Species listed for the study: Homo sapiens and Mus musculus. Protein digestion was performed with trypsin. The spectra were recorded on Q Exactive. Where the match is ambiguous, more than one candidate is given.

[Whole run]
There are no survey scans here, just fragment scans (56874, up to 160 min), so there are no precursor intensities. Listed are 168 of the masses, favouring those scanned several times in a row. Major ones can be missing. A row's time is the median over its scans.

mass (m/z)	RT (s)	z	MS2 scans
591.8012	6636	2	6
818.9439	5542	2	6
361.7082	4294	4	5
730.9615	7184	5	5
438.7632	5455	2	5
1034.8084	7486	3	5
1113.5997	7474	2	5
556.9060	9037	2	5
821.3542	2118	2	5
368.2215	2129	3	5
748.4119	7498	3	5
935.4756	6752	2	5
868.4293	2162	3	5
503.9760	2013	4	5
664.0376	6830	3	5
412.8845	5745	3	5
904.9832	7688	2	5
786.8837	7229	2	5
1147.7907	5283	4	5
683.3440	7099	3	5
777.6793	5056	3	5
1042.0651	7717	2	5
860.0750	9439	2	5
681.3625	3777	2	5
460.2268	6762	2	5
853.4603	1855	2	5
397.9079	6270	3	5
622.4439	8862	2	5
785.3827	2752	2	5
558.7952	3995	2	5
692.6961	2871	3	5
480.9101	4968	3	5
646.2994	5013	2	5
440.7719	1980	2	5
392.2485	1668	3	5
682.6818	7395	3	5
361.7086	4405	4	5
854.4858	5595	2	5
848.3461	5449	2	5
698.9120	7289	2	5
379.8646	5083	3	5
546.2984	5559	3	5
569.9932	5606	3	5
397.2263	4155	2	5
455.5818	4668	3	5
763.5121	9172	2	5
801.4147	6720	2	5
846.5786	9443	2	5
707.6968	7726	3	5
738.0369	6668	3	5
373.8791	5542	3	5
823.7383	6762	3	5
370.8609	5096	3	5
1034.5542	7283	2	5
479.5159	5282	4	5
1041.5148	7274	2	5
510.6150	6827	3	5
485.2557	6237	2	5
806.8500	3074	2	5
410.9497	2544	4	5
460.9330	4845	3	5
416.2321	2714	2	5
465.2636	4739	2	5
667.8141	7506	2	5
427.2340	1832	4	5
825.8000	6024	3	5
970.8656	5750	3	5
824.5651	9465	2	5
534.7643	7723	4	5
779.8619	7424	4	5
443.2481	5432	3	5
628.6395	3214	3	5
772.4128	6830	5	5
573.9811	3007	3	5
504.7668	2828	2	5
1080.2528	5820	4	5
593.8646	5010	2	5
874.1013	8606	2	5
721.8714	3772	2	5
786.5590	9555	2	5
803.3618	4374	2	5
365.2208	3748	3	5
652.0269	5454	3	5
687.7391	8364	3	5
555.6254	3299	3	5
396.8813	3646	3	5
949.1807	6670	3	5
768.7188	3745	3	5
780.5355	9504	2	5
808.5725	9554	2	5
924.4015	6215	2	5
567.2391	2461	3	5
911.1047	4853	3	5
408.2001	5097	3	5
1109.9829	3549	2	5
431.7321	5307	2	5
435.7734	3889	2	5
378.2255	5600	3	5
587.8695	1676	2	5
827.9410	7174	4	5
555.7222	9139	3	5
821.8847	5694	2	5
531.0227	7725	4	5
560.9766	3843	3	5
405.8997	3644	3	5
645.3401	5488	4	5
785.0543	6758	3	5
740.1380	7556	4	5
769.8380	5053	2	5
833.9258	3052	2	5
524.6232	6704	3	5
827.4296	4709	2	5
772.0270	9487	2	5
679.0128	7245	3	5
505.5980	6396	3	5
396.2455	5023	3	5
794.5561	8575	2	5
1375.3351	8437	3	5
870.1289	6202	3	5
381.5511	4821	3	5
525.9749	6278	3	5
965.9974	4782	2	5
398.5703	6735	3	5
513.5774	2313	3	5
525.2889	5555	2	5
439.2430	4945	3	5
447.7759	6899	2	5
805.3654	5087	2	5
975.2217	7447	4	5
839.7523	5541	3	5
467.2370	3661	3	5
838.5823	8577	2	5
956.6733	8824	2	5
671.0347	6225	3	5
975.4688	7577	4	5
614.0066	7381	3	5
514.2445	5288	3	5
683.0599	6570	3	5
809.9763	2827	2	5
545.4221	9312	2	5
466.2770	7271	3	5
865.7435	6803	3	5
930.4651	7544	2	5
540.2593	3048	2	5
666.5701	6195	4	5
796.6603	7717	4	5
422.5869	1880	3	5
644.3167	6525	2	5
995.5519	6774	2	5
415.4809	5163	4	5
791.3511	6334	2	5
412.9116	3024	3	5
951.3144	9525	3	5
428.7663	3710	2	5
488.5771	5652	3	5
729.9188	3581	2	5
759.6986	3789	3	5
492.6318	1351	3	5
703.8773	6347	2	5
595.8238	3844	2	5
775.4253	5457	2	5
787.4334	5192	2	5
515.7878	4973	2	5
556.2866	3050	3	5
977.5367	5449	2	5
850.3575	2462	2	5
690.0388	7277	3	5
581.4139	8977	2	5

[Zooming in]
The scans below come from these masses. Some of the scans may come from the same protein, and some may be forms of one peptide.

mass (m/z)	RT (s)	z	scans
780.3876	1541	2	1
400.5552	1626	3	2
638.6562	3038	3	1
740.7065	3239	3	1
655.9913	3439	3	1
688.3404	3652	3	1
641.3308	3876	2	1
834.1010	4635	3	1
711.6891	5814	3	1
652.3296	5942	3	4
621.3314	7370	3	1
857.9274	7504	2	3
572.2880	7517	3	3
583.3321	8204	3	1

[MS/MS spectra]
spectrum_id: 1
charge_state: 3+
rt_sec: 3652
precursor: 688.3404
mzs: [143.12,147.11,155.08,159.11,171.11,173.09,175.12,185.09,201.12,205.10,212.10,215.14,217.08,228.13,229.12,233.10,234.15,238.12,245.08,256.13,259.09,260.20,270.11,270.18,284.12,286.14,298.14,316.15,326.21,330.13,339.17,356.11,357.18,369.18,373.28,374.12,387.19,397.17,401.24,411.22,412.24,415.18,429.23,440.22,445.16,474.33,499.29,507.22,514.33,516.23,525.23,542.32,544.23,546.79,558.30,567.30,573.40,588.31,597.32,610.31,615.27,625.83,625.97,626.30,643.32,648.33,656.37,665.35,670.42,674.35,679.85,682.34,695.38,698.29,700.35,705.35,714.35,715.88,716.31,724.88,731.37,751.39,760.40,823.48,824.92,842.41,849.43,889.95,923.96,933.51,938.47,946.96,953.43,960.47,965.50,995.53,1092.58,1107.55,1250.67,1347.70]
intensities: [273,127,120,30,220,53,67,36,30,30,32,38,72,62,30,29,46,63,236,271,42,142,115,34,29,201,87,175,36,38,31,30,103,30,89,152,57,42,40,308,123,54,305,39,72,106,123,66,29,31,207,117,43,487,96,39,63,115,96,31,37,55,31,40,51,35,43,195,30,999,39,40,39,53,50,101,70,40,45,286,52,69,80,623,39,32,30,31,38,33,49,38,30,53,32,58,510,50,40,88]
Peptide: GLDEEATPGTPGDPARPPASK (firm, 99%)
From: Cytoplasmic tRNA 2-thiolation protein 1 (CTU1, Q7Z7A3)
Marked peaks: y(1) (147.11), y(2) (234.15), y(5) (499.29), y(8) (823.48), y(8)²⁺ (412.24), y(10) (995.53), y(11) (1092.58), y(11)²⁺ (546.79), y(12)²⁺ (597.32), y(13)²⁺ (625.83), y(14) (1347.70), y(14)²⁺ (674.35), y(15)²⁺ (724.88), y(16)²⁺ (760.40), y(17)²⁺ (824.92), y(19)²⁺ (946.96), b(2) (171.11), b(3) (286.14), b(4) (415.18), b(5) (544.23), b(7) (716.31), y(12)-H2O²⁺ (588.31), y(14)-H2O²⁺ (665.35), y(15)-H2O²⁺ (715.88), y(16)-H2O²⁺ (751.39), b(4)-H2O (397.17), b(7)-H2O (698.29), b(10)-H2O (953.43), a(2) (143.12), a(4) (387.19), a(5) (516.23), precursor-H2O³⁺ (682.34), internal PG (155.08), internal AT (173.09), internal LD-CO (201.12), internal DE-CO (217.08), internal LD (229.12), internal TPG-H2O (238.12), internal DE (245.08), internal TPG (256.13), internal EE (259.09), internal PGD (270.11), internal DPA (284.12), internal EEA (330.13), internal DEE-H2O (356.11), internal TPGT (357.18), internal DEE (374.12), internal DEEA (445.16), internal PGTPGD (525.23)

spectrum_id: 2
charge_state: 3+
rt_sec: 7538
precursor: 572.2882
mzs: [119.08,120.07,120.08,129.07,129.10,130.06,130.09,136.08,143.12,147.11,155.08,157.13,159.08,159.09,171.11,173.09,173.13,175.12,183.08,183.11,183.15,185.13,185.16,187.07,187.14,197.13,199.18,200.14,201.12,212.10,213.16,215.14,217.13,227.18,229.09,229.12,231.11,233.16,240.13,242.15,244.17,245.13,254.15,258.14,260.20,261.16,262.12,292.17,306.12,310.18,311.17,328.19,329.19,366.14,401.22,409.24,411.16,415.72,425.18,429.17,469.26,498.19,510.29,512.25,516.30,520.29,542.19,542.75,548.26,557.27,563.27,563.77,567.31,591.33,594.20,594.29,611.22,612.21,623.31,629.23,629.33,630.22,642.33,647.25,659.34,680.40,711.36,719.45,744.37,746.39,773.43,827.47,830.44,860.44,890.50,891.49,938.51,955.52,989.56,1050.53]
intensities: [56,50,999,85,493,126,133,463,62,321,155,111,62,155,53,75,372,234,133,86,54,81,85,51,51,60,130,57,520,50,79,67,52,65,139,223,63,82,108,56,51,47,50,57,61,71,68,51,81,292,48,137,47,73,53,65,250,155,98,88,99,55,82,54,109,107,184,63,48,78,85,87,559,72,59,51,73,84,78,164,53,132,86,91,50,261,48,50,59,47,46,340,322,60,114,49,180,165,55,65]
Peptide: EAGGNMSIQFLGTVYK (firm, 99%)
From: Propionyl-CoA carboxylase alpha chain, mitochondrial (PCCA, P05165)
Marked peaks: y(1) (147.11), y(2) (310.18), y(3) (409.24), y(4) (510.29), y(5) (567.31), y(6) (680.40), y(7) (827.47), y(8) (955.52), b(5) (429.17), b(7) (647.25), y(1)-H2O (129.10), y(1)-NH3 (130.09), y(2)-H2O (292.17), y(8)-NH3 (938.51), y(8)-H2O²⁺ (469.26), b(2)-H2O (183.08), b(5)-H2O (411.16), b(7)-H2O (629.23), b(7)-NH3 (630.22), a(2) (173.09), internal AG (129.07), internal LG-CO (143.12), internal GT (159.08), internal LG (171.11), internal SI-CO (173.13), internal SI-H2O (183.11), internal SI (201.12), internal GGN (229.09), internal FL-CO (233.16), internal GTV-H2O (240.13), internal IQ (242.15), internal GTV (258.14), internal FL (261.16), Imm-F (120.08), Imm-Y (136.08)

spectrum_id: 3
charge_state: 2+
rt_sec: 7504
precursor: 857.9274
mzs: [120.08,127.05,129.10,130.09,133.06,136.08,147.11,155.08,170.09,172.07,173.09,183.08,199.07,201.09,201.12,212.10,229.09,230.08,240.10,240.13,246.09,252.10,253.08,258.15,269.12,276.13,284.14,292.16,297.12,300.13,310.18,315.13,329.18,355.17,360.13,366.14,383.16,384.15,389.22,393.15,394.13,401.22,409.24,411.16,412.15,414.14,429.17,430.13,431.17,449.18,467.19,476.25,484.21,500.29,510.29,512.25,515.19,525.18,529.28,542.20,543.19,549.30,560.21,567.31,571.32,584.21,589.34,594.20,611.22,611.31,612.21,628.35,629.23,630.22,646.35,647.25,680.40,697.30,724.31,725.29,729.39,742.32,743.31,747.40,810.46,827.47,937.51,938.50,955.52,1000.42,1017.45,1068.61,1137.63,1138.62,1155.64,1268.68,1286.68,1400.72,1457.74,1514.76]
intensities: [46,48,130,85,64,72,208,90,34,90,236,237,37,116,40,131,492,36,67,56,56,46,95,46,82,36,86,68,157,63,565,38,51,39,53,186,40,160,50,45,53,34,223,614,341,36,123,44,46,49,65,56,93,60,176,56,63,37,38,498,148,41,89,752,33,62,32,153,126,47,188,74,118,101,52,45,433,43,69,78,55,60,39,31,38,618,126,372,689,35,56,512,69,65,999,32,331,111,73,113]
The same neutral mass as scan 2, in a different charge state. Recurring here: that scan's y(1), y(2), y(3), y(4), y(5), y(6), y(7) and y(8).
Peptide: EAGGNMSIQFLGTVYK (firm, 99%)
From: Propionyl-CoA carboxylase alpha chain, mitochondrial (PCCA, P05165)
Marked peaks: y(1) (147.11), y(2) (310.18), y(3) (409.24), y(4) (510.29), y(5) (567.31), y(6) (680.40), y(7) (827.47), y(8) (955.52), y(9) (1068.61), y(10) (1155.64), y(11) (1286.68), y(12) (1400.72), y(13) (1457.74), y(14) (1514.76), b(2) (201.09), b(4) (315.13), b(5) (429.17), b(6) (560.21), b(7) (647.25), y(1)-H2O (129.10), y(1)-NH3 (130.09), y(2)-H2O (292.16), y(5)-H2O (549.30), y(8)-H2O (937.51), y(8)-NH3 (938.50), y(10)-H2O (1137.63), y(10)-NH3 (1138.62), y(11)-H2O (1268.68), b(2)-H2O (183.08), b(3)-H2O (240.10), b(4)-H2O (297.12), b(5)-H2O (411.16), b(5)-NH3 (412.15), b(6)-H2O (542.20), b(6)-NH3 (543.19), b(7)-H2O (629.23), b(7)-NH3 (630.22), b(8)-H2O (742.32), b(8)-NH3 (743.31), b(10)-H2O (1017.45), a(2) (173.09), internal GN (172.07), internal SI (201.12), internal GGN (229.09), internal GTV-H2O (240.13), internal NM (246.09), internal GTV (258.15), internal QF (276.13), internal AGGN (300.13), internal SIQ (329.18), internal GGNM (360.13), internal IQF (389.22), internal SIQF (476.25), Imm-F (120.08), Imm-Y (136.08)

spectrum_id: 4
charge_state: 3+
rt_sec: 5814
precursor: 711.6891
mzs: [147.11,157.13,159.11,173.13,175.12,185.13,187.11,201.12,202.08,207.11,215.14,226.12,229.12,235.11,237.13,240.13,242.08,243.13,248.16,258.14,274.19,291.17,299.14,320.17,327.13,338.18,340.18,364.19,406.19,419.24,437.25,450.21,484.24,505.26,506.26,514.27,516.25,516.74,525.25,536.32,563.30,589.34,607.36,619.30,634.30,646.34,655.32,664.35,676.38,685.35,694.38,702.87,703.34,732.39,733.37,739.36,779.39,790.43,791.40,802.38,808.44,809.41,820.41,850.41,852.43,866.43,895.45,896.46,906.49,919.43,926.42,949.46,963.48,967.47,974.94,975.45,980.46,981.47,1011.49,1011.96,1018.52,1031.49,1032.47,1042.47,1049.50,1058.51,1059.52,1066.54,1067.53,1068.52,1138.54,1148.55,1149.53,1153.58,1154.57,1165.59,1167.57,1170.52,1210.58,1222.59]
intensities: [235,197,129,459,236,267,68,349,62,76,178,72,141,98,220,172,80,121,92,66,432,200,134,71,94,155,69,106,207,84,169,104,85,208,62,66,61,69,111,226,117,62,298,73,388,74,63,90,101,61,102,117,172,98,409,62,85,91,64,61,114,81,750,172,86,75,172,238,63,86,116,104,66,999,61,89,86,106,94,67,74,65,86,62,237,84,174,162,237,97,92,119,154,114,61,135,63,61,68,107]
Peptide: VHTVVASNN(+0.98)GSVFSVEVDGSK (tentative, 60%); or VHTVVASN(+0.98)NGSVFSVEVDGSK (tentative, 40%)
These differ only in where the modification sits.
From: Propionyl-CoA carboxylase alpha chain, mitochondrial (PCCA, P05165)
Marked peaks under the best match: y(1) (147.11), y(3) (291.17), y(4) (406.19), y(5) (505.26), y(6) (634.30), y(7) (733.37), y(8) (820.41), y(9) (967.47), y(9)²⁺ (484.24), y(10) (1066.54), y(11) (1153.58), y(12) (1210.58), b(2) (237.13), b(3) (338.18), b(4) (437.25), b(5) (536.32), b(6) (607.36), b(7) (694.38), b(8) (808.44), y(8)-H2O (802.38), y(9)-H2O (949.46), b(3)-H2O (320.17), b(4)-H2O (419.24), b(6)-H2O (589.34), b(7)-H2O (676.38), b(8)-H2O (790.43), b(8)-NH3 (791.40), b(11)-H2O (1049.50), b(11)-H2O²⁺ (525.25), b(12)-H2O (1148.55), internal SV-CO (159.11), internal TV-CO (173.13), internal SV (187.11), internal TV (201.12), internal SN (202.08), internal FS-CO (207.11), internal VE (229.12), internal FS (235.11), internal VAS-H2O (240.13), internal VAS (258.14)

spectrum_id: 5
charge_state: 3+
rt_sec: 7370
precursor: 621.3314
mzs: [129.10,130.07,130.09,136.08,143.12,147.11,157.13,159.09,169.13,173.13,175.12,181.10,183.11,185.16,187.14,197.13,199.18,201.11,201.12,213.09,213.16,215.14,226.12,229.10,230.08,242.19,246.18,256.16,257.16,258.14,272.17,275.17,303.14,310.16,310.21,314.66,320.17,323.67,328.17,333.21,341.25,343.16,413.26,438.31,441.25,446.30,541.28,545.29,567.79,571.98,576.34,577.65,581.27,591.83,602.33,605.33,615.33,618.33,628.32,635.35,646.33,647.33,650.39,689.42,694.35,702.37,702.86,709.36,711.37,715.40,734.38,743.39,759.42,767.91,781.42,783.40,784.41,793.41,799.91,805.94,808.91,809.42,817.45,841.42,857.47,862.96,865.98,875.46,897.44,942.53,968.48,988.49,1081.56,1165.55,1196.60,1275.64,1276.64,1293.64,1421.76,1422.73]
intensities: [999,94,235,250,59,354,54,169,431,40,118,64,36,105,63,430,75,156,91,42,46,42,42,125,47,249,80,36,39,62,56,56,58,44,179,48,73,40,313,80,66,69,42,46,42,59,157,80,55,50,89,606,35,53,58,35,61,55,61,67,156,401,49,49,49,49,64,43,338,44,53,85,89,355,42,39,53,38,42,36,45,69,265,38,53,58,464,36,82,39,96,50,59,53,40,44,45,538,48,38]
Peptide: MPVIKPDIANWELSVK and a sodium ion in place of a proton (+21.982 Da), position not fixed by the fragments (good, 90%)
From: Propionyl-CoA carboxylase alpha chain, mitochondrial (PCCA, P05165)
Marked peaks: y(1) (147.11), y(2) (246.18), y(3) (333.21), y(4) (446.30), y(6) (783.40), y(7) (897.44), y(8) (968.48), y(9) (1081.56), y(9)²⁺ (541.28), y(10) (1196.60), y(11) (1293.64), y(11)²⁺ (647.33), y(12)²⁺ (711.37), y(13)²⁺ (767.91), y(14)²⁺ (817.45), y(15)²⁺ (865.98), y(15)³⁺ (577.65), b(2) (229.10), b(3) (328.17), b(4) (441.25), b(14)²⁺ (808.91), y(1)-H2O (129.10), y(1)-NH3 (130.09), y(4)-NH3²⁺ (215.14), y(11)-H2O (1275.64), y(12)-H2O²⁺ (702.37), y(12)-NH3²⁺ (702.86), y(15)-NH3²⁺ (857.47), b(3)-H2O (310.16), b(14)-H2O²⁺ (799.91), a(2) (201.11), a(4) (413.26), precursor-H2O³⁺ (615.33), internal PV-CO (169.13), internal LS-CO (173.13), internal LS-H2O (183.11), internal VI-CO (185.16), internal PV (197.13), internal LS (201.12), internal PD (213.09), internal VI (213.16), internal IK (242.19), internal PVI (310.21), internal VIK (341.25), internal PVIK (438.31), internal PVIKPD (650.39), Imm-W (159.09), b(14)²⁺+i (809.42), y(11)-H2O+i (1276.64)

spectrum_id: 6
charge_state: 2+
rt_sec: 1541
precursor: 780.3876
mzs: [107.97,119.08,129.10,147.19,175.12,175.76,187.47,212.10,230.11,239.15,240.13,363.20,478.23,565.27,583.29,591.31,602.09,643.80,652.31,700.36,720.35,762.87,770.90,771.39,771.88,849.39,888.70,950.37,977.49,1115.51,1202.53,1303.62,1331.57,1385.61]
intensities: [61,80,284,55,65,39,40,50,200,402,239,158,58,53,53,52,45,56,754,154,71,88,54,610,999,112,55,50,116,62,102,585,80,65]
Peptide: QKPNDKEEIDTSR (firm, 99%)
From: Midasin (MDN1, Q9NU22)
Marked peaks: y(1) (175.12), y(3) (363.20), y(4) (478.23), y(5) (591.31), y(6) (720.35), y(7) (849.39), y(8) (977.49), y(11) (1303.62), y(11)²⁺ (652.31), y(11)-NH3²⁺ (643.80), b(2)-H2O (239.15), b(2)-NH3 (240.13), b(5)-H2O (565.27), precursor-H2O²⁺ (771.39), precursor-NH3²⁺ (771.88), internal PN (212.10)

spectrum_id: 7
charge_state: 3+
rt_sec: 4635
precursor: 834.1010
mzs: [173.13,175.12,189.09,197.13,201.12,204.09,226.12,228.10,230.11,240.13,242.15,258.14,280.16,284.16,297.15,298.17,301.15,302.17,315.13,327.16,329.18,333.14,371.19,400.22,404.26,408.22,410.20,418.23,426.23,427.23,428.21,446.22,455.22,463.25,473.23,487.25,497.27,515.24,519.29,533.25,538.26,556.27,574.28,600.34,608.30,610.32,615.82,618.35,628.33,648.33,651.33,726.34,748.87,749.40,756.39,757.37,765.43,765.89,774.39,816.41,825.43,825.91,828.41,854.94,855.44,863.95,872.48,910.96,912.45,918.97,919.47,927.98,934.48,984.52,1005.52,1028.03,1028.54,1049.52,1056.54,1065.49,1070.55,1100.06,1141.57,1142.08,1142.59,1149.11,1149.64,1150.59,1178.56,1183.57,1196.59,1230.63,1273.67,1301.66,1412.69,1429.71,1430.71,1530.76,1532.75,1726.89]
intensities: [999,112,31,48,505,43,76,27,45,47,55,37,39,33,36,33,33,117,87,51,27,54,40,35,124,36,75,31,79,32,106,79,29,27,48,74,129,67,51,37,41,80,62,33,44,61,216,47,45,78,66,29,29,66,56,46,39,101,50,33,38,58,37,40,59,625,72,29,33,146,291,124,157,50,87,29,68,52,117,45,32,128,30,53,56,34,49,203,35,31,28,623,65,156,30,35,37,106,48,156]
Peptide: TVTSGSIQPVTQAPQAGQMVDTKR (firm, 99%)
From: Rab11 family-interacting protein 5 (RAB11FIP5, Q9BXF6)
Marked peaks: y(1) (175.12), y(3) (404.26), y(4) (519.29), y(6) (749.40), y(8) (934.48), y(9) (1005.52), y(11) (1230.63), y(11)²⁺ (615.82), y(12) (1301.66), y(12)²⁺ (651.33), y(13) (1429.71), y(14) (1530.76), y(14)²⁺ (765.89), y(16) (1726.89), y(16)²⁺ (863.95), y(17)²⁺ (927.98), y(18)²⁺ (984.52), y(19)²⁺ (1028.03), y(20)²⁺ (1056.54), y(21)²⁺ (1100.06), y(22)²⁺ (1150.59), b(2) (201.12), b(3) (302.17), b(5) (446.22), b(6) (533.25), b(8) (774.39), y(5)-H2O (600.34), y(13)-NH3 (1412.69), y(16)-H2O²⁺ (854.94), y(17)-H2O²⁺ (918.97), y(17)-NH3²⁺ (919.47), y(22)-H2O²⁺ (1141.57), y(22)-NH3²⁺ (1142.08), b(3)-H2O (284.16), b(4)-H2O (371.19), b(5)-H2O (428.21), b(6)-H2O (515.24), b(7)-H2O (628.33), b(8)-H2O (756.39), b(8)-NH3 (757.37), a(2) (173.13), a(5) (418.23), precursor-NH3³⁺ (828.41), internal TS (189.09), internal PV (197.13), internal QP (226.12), internal TQ (230.11), internal GSI-H2O (240.13), internal IQ (242.15), internal GSI (258.14), internal QAP (297.15), internal TQA (301.15), internal SIQ (329.18), internal TSGS (333.14), internal VTQA (400.22), internal SIQP (426.23), y(16)-H2O²⁺+i (855.44), y(19)²⁺+i (1028.54), y(13)+i (1430.71)

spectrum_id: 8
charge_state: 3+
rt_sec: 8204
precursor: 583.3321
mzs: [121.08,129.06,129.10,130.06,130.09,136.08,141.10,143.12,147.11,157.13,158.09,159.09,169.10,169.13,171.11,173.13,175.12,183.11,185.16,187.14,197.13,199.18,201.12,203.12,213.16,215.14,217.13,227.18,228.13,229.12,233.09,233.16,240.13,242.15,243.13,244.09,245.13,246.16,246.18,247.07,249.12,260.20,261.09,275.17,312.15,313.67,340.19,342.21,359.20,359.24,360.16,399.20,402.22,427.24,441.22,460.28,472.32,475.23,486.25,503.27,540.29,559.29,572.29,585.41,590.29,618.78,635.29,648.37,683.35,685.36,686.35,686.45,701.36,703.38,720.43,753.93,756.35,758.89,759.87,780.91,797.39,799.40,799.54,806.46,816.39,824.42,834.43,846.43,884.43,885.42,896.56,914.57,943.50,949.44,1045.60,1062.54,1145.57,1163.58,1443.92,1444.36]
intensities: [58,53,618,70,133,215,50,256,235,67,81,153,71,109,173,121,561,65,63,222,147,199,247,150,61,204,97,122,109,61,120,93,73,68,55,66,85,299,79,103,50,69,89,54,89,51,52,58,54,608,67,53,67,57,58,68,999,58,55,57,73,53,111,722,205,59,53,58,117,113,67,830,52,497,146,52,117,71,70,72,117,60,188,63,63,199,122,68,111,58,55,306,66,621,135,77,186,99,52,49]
Peptide: KAAMTSLMDLTLLLAR (firm, 99%)
From: Tubulin-specific chaperone D (TBCD, Q9BTW9)
Marked peaks: y(1) (175.12), y(2) (246.16), y(3) (359.24), y(4) (472.32), y(5) (585.41), y(6) (686.45), y(7) (799.54), y(8) (914.57), y(9) (1045.60), b(4) (402.22), b(6) (590.29), b(7) (703.38), b(8) (834.43), b(9) (949.44), b(9)²⁺ (475.23), b(10) (1062.54), b(11) (1163.58), y(1)-NH3 (158.09), y(3)-NH3 (342.21), y(8)-H2O (896.56), b(2)-NH3 (183.11), b(5)-H2O²⁺ (243.13), b(6)-H2O (572.29), b(7)-H2O (685.36), b(7)-NH3 (686.35), b(11)-H2O (1145.57), internal SL-CO (173.13), internal LT-CO (187.14), internal LT-H2O (197.13), internal LL-CO (199.18), internal SL (201.12), internal LT (215.14), internal LM-CO (217.13), internal LL (227.18), internal DL (229.12), internal MT (233.09), internal LM (245.13), internal MD (247.07), internal LMD (360.16)

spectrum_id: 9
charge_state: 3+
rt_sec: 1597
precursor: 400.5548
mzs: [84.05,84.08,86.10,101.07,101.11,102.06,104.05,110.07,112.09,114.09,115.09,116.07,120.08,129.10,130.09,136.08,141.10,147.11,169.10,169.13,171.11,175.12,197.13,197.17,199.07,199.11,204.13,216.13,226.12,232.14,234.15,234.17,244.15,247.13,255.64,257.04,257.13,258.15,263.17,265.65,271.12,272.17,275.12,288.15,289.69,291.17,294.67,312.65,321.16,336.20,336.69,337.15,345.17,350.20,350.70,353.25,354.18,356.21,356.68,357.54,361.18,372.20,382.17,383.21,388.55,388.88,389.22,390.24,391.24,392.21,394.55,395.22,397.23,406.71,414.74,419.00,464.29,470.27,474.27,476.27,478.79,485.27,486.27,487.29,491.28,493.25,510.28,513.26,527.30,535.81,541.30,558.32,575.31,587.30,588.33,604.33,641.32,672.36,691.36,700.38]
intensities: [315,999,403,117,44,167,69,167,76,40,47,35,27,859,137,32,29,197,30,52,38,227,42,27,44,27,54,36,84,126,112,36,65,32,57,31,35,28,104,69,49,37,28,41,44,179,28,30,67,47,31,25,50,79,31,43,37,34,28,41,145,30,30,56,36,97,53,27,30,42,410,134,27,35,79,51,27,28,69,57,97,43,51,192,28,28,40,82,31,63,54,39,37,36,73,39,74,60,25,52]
Peptide: ENKRPTLEGR (firm, 99%)
From: Midasin (MDN1, Q9NU22)
Marked peaks: y(1) (175.12), y(2) (232.14), y(3) (361.18), y(4) (474.27), y(5) (575.31), y(6) (672.36), y(6)²⁺ (336.69), y(7)²⁺ (414.74), y(8)²⁺ (478.79), y(9)²⁺ (535.81), y(9)³⁺ (357.54), y(8)-NH3²⁺ (470.27), y(9)-NH3²⁺ (527.30), b(3)-H2O (354.18), b(4)-H2O (510.28), b(4)-H2O²⁺ (255.64), a(1) (102.06), precursor-H2O³⁺ (394.55), Imm-E-H2O (84.05), Imm-K-NH3 (84.08), Imm-L/I (86.10), Imm-K (101.11), Imm-R-NH3 (112.09)

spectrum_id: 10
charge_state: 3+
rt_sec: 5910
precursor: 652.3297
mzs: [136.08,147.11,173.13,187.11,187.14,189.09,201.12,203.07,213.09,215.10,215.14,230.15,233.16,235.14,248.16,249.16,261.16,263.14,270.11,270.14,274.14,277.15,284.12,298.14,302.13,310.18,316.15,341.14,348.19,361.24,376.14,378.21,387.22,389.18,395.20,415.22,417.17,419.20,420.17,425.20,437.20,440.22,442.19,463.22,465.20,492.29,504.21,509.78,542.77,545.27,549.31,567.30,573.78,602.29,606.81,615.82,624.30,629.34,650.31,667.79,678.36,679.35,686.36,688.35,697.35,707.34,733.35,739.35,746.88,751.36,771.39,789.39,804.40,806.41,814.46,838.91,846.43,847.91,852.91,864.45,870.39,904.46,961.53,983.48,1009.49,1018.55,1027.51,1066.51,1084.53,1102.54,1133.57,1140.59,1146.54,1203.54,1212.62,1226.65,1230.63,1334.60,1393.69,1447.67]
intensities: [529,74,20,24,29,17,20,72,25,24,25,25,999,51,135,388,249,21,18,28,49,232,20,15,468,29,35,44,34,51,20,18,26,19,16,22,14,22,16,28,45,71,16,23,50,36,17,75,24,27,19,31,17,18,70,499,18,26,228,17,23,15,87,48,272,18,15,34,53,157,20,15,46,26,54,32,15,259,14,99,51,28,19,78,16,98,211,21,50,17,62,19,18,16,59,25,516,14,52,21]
Peptide: FLSDVYPDGFKGHMLTK (firm, 99%)
From: Propionyl-CoA carboxylase alpha chain, mitochondrial (PCCA, P05165)
Marked peaks: y(1) (147.11), y(2) (248.16), y(3) (361.24), y(5) (629.34), y(6) (686.36), y(7) (814.46), y(8) (961.53), y(9) (1018.55), y(9)²⁺ (509.78), y(10) (1133.57), y(10)²⁺ (567.30), y(11) (1230.63), y(11)²⁺ (615.82), y(12) (1393.69), y(12)²⁺ (697.35), y(13)²⁺ (746.88), y(14)²⁺ (804.40), y(15)²⁺ (847.91), y(16)²⁺ (904.46), b(2) (261.16), b(3) (348.19), b(4) (463.22), y(2)-H2O (230.15), y(11)-H2O (1212.62), y(11)-H2O²⁺ (606.81), y(12)-H2O²⁺ (688.35), y(15)-H2O²⁺ (838.91), b(6)-H2O (707.34), a(2) (233.16), internal LS-CO (173.13), internal DV-CO (187.11), internal LT-CO (187.14), internal LS (201.12), internal SD (203.07), internal PD (213.09), internal DV (215.10), internal LT (215.14), internal VY-CO (235.14), internal VY (263.14), internal SDV-H2O (284.12), internal LSD-H2O (298.14), internal SDV (302.13), internal LSD (316.15), internal LSDV (415.22), internal PDGF (417.17), internal SDVY (465.20), internal PDGFK (545.27), internal PDGFKG (602.29), Imm-Y (136.08)
Probably mixed in: YLYLTPQDYK/2 at m/z 652.33, with b(2) (277.15), y(2) (310.18), y(3) (425.20), b(3) (440.22), y(5) (650.31), y(6) (751.36), y(7) (864.45), y(8) (1027.51), y(9) (1140.59)

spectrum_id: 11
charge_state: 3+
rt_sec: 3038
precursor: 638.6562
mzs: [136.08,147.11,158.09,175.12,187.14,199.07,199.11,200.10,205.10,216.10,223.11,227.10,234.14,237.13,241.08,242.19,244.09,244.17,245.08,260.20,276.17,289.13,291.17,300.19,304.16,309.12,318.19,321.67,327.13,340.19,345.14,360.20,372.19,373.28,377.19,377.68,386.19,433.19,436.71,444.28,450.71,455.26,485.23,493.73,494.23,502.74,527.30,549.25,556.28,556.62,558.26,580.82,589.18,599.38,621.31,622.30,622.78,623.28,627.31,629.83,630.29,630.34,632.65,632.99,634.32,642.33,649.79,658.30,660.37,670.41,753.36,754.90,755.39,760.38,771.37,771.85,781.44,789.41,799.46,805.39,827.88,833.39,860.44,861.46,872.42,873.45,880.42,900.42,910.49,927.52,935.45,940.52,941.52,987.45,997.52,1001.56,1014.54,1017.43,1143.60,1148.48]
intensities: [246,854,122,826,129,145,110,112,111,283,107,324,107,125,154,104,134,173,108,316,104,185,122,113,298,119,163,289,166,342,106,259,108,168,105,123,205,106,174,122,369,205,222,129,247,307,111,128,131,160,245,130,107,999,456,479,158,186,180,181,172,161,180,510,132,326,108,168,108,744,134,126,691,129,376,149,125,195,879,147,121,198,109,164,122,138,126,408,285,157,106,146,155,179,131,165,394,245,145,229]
Peptide: RKNQDEESQEAPELLK (firm, 99%)
From: ATP-binding cassette sub-family F member 1 (ABCF1, Q8NE71)
Marked peaks: y(1) (147.11), y(2) (260.20), y(3) (373.28), y(3)²⁺ (187.14), y(5) (599.38), y(5)²⁺ (300.19), y(6) (670.41), y(7) (799.46), y(8) (927.52), y(9) (1014.54), y(10) (1143.60), b(4) (527.30), b(5) (642.33), b(5)²⁺ (321.67), b(6) (771.37), b(6)²⁺ (386.19), b(7) (900.42), b(7)²⁺ (450.71), b(8) (987.45), b(8)²⁺ (494.23), b(9)²⁺ (558.26), b(10)²⁺ (622.78), b(11)²⁺ (658.30), b(14)²⁺ (827.88), y(2)-H2O (242.19), y(7)-H2O (781.44), y(8)-NH3 (910.49), y(8)-H2O²⁺ (455.26), y(9)-NH3 (997.52), b(6)-H2O (753.36), b(6)-H2O²⁺ (377.19), b(6)-NH3²⁺ (377.68), b(8)-H2O²⁺ (485.23), b(9)-H2O²⁺ (549.25), b(11)-NH3²⁺ (649.79), a(7) (872.42), precursor-H2O³⁺ (632.65), precursor-NH3³⁺ (632.99), internal PE-CO (199.11), internal SQ (216.10), internal PE (227.10), internal QD (244.09), internal DE (245.08), internal ESQ-H2O (327.13), internal PEL (340.19), internal ESQ (345.14), b(10)²⁺+i (623.28)

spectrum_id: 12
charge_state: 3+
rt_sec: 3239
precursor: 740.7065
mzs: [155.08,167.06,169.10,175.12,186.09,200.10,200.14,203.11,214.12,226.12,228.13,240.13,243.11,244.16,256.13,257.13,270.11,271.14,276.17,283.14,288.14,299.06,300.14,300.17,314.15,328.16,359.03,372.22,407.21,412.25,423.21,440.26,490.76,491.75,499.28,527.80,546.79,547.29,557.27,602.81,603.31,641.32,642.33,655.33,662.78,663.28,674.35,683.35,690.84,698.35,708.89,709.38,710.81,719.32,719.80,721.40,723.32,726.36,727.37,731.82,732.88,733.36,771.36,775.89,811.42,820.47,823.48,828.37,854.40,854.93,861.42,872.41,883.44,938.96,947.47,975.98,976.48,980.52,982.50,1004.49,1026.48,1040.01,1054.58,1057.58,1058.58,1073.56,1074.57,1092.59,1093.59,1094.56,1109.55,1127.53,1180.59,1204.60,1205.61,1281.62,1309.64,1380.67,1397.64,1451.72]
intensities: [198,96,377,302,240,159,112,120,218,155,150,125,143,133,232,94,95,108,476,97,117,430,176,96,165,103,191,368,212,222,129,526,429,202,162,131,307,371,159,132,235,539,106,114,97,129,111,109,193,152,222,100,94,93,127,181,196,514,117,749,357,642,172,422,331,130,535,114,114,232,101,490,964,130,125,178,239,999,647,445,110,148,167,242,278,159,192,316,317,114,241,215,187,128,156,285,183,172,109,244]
Peptide: RGLDEEATPGTPGDPARPPASK selected as M+1 (fair, 80%); or something else (speculative, 20%)
From: Cytoplasmic tRNA 2-thiolation protein 1 (CTU1, Q7Z7A3), if the peptide is right
Marked peaks: y(5) (499.28), y(8) (823.48), y(8)²⁺ (412.25), y(11) (1092.59), y(11)²⁺ (546.79), y(14)²⁺ (674.35), b(7) (771.36), b(8) (872.41), b(10) (1026.48), b(11) (1127.53), b(13) (1281.62), b(13)²⁺ (641.32), y(11)-H2O (1074.57), b(8)-H2O (854.40), y(11)²⁺+i (547.29), y(11)+i (1093.59)

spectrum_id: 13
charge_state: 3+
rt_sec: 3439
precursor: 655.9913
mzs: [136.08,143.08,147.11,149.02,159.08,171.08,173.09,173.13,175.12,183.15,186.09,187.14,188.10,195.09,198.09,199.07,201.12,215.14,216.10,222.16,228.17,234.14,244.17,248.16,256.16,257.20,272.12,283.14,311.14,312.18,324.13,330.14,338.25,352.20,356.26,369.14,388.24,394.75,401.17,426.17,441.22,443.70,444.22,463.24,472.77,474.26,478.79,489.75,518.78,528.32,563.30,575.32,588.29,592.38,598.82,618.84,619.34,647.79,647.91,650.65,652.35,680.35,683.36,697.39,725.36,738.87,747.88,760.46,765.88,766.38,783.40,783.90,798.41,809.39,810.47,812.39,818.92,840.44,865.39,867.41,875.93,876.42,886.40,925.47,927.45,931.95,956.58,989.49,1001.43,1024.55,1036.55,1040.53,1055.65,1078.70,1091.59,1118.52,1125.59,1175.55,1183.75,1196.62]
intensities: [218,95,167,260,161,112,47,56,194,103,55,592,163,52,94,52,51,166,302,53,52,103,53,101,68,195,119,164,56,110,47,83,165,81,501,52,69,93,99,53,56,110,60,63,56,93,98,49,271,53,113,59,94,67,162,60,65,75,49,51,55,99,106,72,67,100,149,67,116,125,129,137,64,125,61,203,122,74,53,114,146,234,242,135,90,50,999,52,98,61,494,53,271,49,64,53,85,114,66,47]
Peptide: NTNAAEESLPEIQKEHR (firm, 99%)
From: Structural maintenance of chromosomes protein 4 (SMC4, Q9NTJ3)
Marked peaks: y(1) (175.12), y(2) (312.18), y(3) (441.22), y(8) (1036.55), y(8)²⁺ (518.78), y(9)²⁺ (575.32), y(10)²⁺ (618.84), y(11)²⁺ (683.36), y(12)²⁺ (747.88), y(13)²⁺ (783.40), y(14)²⁺ (818.92), y(15)²⁺ (875.93), b(2) (216.10), b(3) (330.14), b(4) (401.17), y(5)-NH3 (680.35), y(12)-H2O²⁺ (738.87), b(2)-H2O (198.09), b(2)-NH3 (199.07), a(2) (188.10), y(10)²⁺+i (619.34), y(13)²⁺+i (783.90)
Probably mixed in: DGVIEASINHEK/2 at m/z 656.33, with y(1) (147.11), b(3) (272.12), y(7) (798.41), y(8) (927.45), y(9) (1040.53), y(11) (1196.62)

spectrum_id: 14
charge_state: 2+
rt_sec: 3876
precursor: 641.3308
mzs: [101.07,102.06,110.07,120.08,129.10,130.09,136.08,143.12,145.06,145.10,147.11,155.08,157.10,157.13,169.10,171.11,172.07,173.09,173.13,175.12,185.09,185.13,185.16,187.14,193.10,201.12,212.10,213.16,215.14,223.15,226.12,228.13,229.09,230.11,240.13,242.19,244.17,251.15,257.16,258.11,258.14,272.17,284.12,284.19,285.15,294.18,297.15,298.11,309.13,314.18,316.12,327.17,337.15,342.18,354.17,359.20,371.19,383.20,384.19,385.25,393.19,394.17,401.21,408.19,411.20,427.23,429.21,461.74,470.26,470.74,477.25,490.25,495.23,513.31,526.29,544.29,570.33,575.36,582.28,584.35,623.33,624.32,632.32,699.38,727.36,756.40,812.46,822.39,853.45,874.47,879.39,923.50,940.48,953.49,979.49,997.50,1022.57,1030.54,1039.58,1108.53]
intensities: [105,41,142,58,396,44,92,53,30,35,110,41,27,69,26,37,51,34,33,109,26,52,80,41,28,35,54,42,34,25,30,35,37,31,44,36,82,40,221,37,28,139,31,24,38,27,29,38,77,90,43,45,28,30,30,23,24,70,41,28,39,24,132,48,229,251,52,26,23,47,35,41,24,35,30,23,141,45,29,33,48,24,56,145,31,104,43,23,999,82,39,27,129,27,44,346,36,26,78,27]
Peptide: GGGLGSPGEGGALPR (firm, 99%)
From: Cytoplasmic tRNA 2-thiolation protein 1 (CTU1, Q7Z7A3)
Marked peaks: y(1) (175.12), y(2) (272.17), y(3) (385.25), y(5) (513.31), y(6) (570.33), y(7) (699.38), y(8) (756.40), y(9) (853.45), y(9)²⁺ (427.23), y(10) (940.48), y(10)²⁺ (470.74), y(11) (997.50), b(3) (172.07), b(4) (285.15), b(5) (342.18), b(6) (429.21), y(10)-H2O²⁺ (461.74), y(11)-H2O (979.49), y(11)-H2O²⁺ (490.25), b(6)-H2O (411.20), b(12)-H2O (879.39), a(4) (257.16), a(5) (314.18), a(6) (401.21), precursor-H2O²⁺ (632.32), internal GL-CO (143.12), internal GS (145.06), internal PG (155.08), internal SP-CO (157.10), internal AL-CO (157.13), internal GL (171.11), internal SP (185.09), internal AL (185.13), internal GGL (228.13), internal LGS-H2O (240.13), internal LGS (258.14), internal PGE (284.12), Imm-E (102.06)

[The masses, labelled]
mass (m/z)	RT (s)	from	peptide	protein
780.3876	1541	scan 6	QKPNDKEEIDTSR	MDN1
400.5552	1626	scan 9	ENKRPTLEGR	MDN1
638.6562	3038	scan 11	RKNQDEESQEAPELLK	ABCF1
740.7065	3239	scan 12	RGLDEEATPGTPGDPARPPASK selected as M+1 (uncertain)	CTU1, if the peptide is right
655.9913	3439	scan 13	NTNAAEESLPEIQKEHR	SMC4
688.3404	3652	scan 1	GLDEEATPGTPGDPARPPASK	CTU1
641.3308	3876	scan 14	GGGLGSPGEGGALPR	CTU1
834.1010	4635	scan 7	TVTSGSIQPVTQAPQAGQMVDTKR	RAB11FIP5
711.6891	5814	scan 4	VHTVVASNN(+0.98)GSVFSVEVDGSK (site uncertain)	PCCA
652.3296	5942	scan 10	FLSDVYPDGFKGHMLTK	PCCA
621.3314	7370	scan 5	MPVIKPDIANWELSVK, carrying a sodium ion in place of a proton (+21.982 Da) at an undetermined site	PCCA
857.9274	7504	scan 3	EAGGNMSIQFLGTVYK	PCCA
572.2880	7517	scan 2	EAGGNMSIQFLGTVYK	PCCA
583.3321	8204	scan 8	KAAMTSLMDLTLLLAR	TBCD

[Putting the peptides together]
- Scans 1 and 14: 2 peptides of Cytoplasmic tRNA 2-thiolation protein 1 (CTU1, Q7Z7A3). These scans cover residues 195-209 and 323-343 of its 348 residues. Scan 12 may belong here too.
- Scans 2, 3, 4, 5 and 10: 4 peptides of Propionyl-CoA carboxylase alpha chain, mitochondrial (PCCA, P05165). These scans cover residues 503-519, 549-564, 569-589 and 620-635 of its 728 residues.
- Scans 6 and 9: 2 peptides of Midasin (MDN1, Q9NU22). These scans cover residues 534-543 and 1434-1446 of its 5596 residues.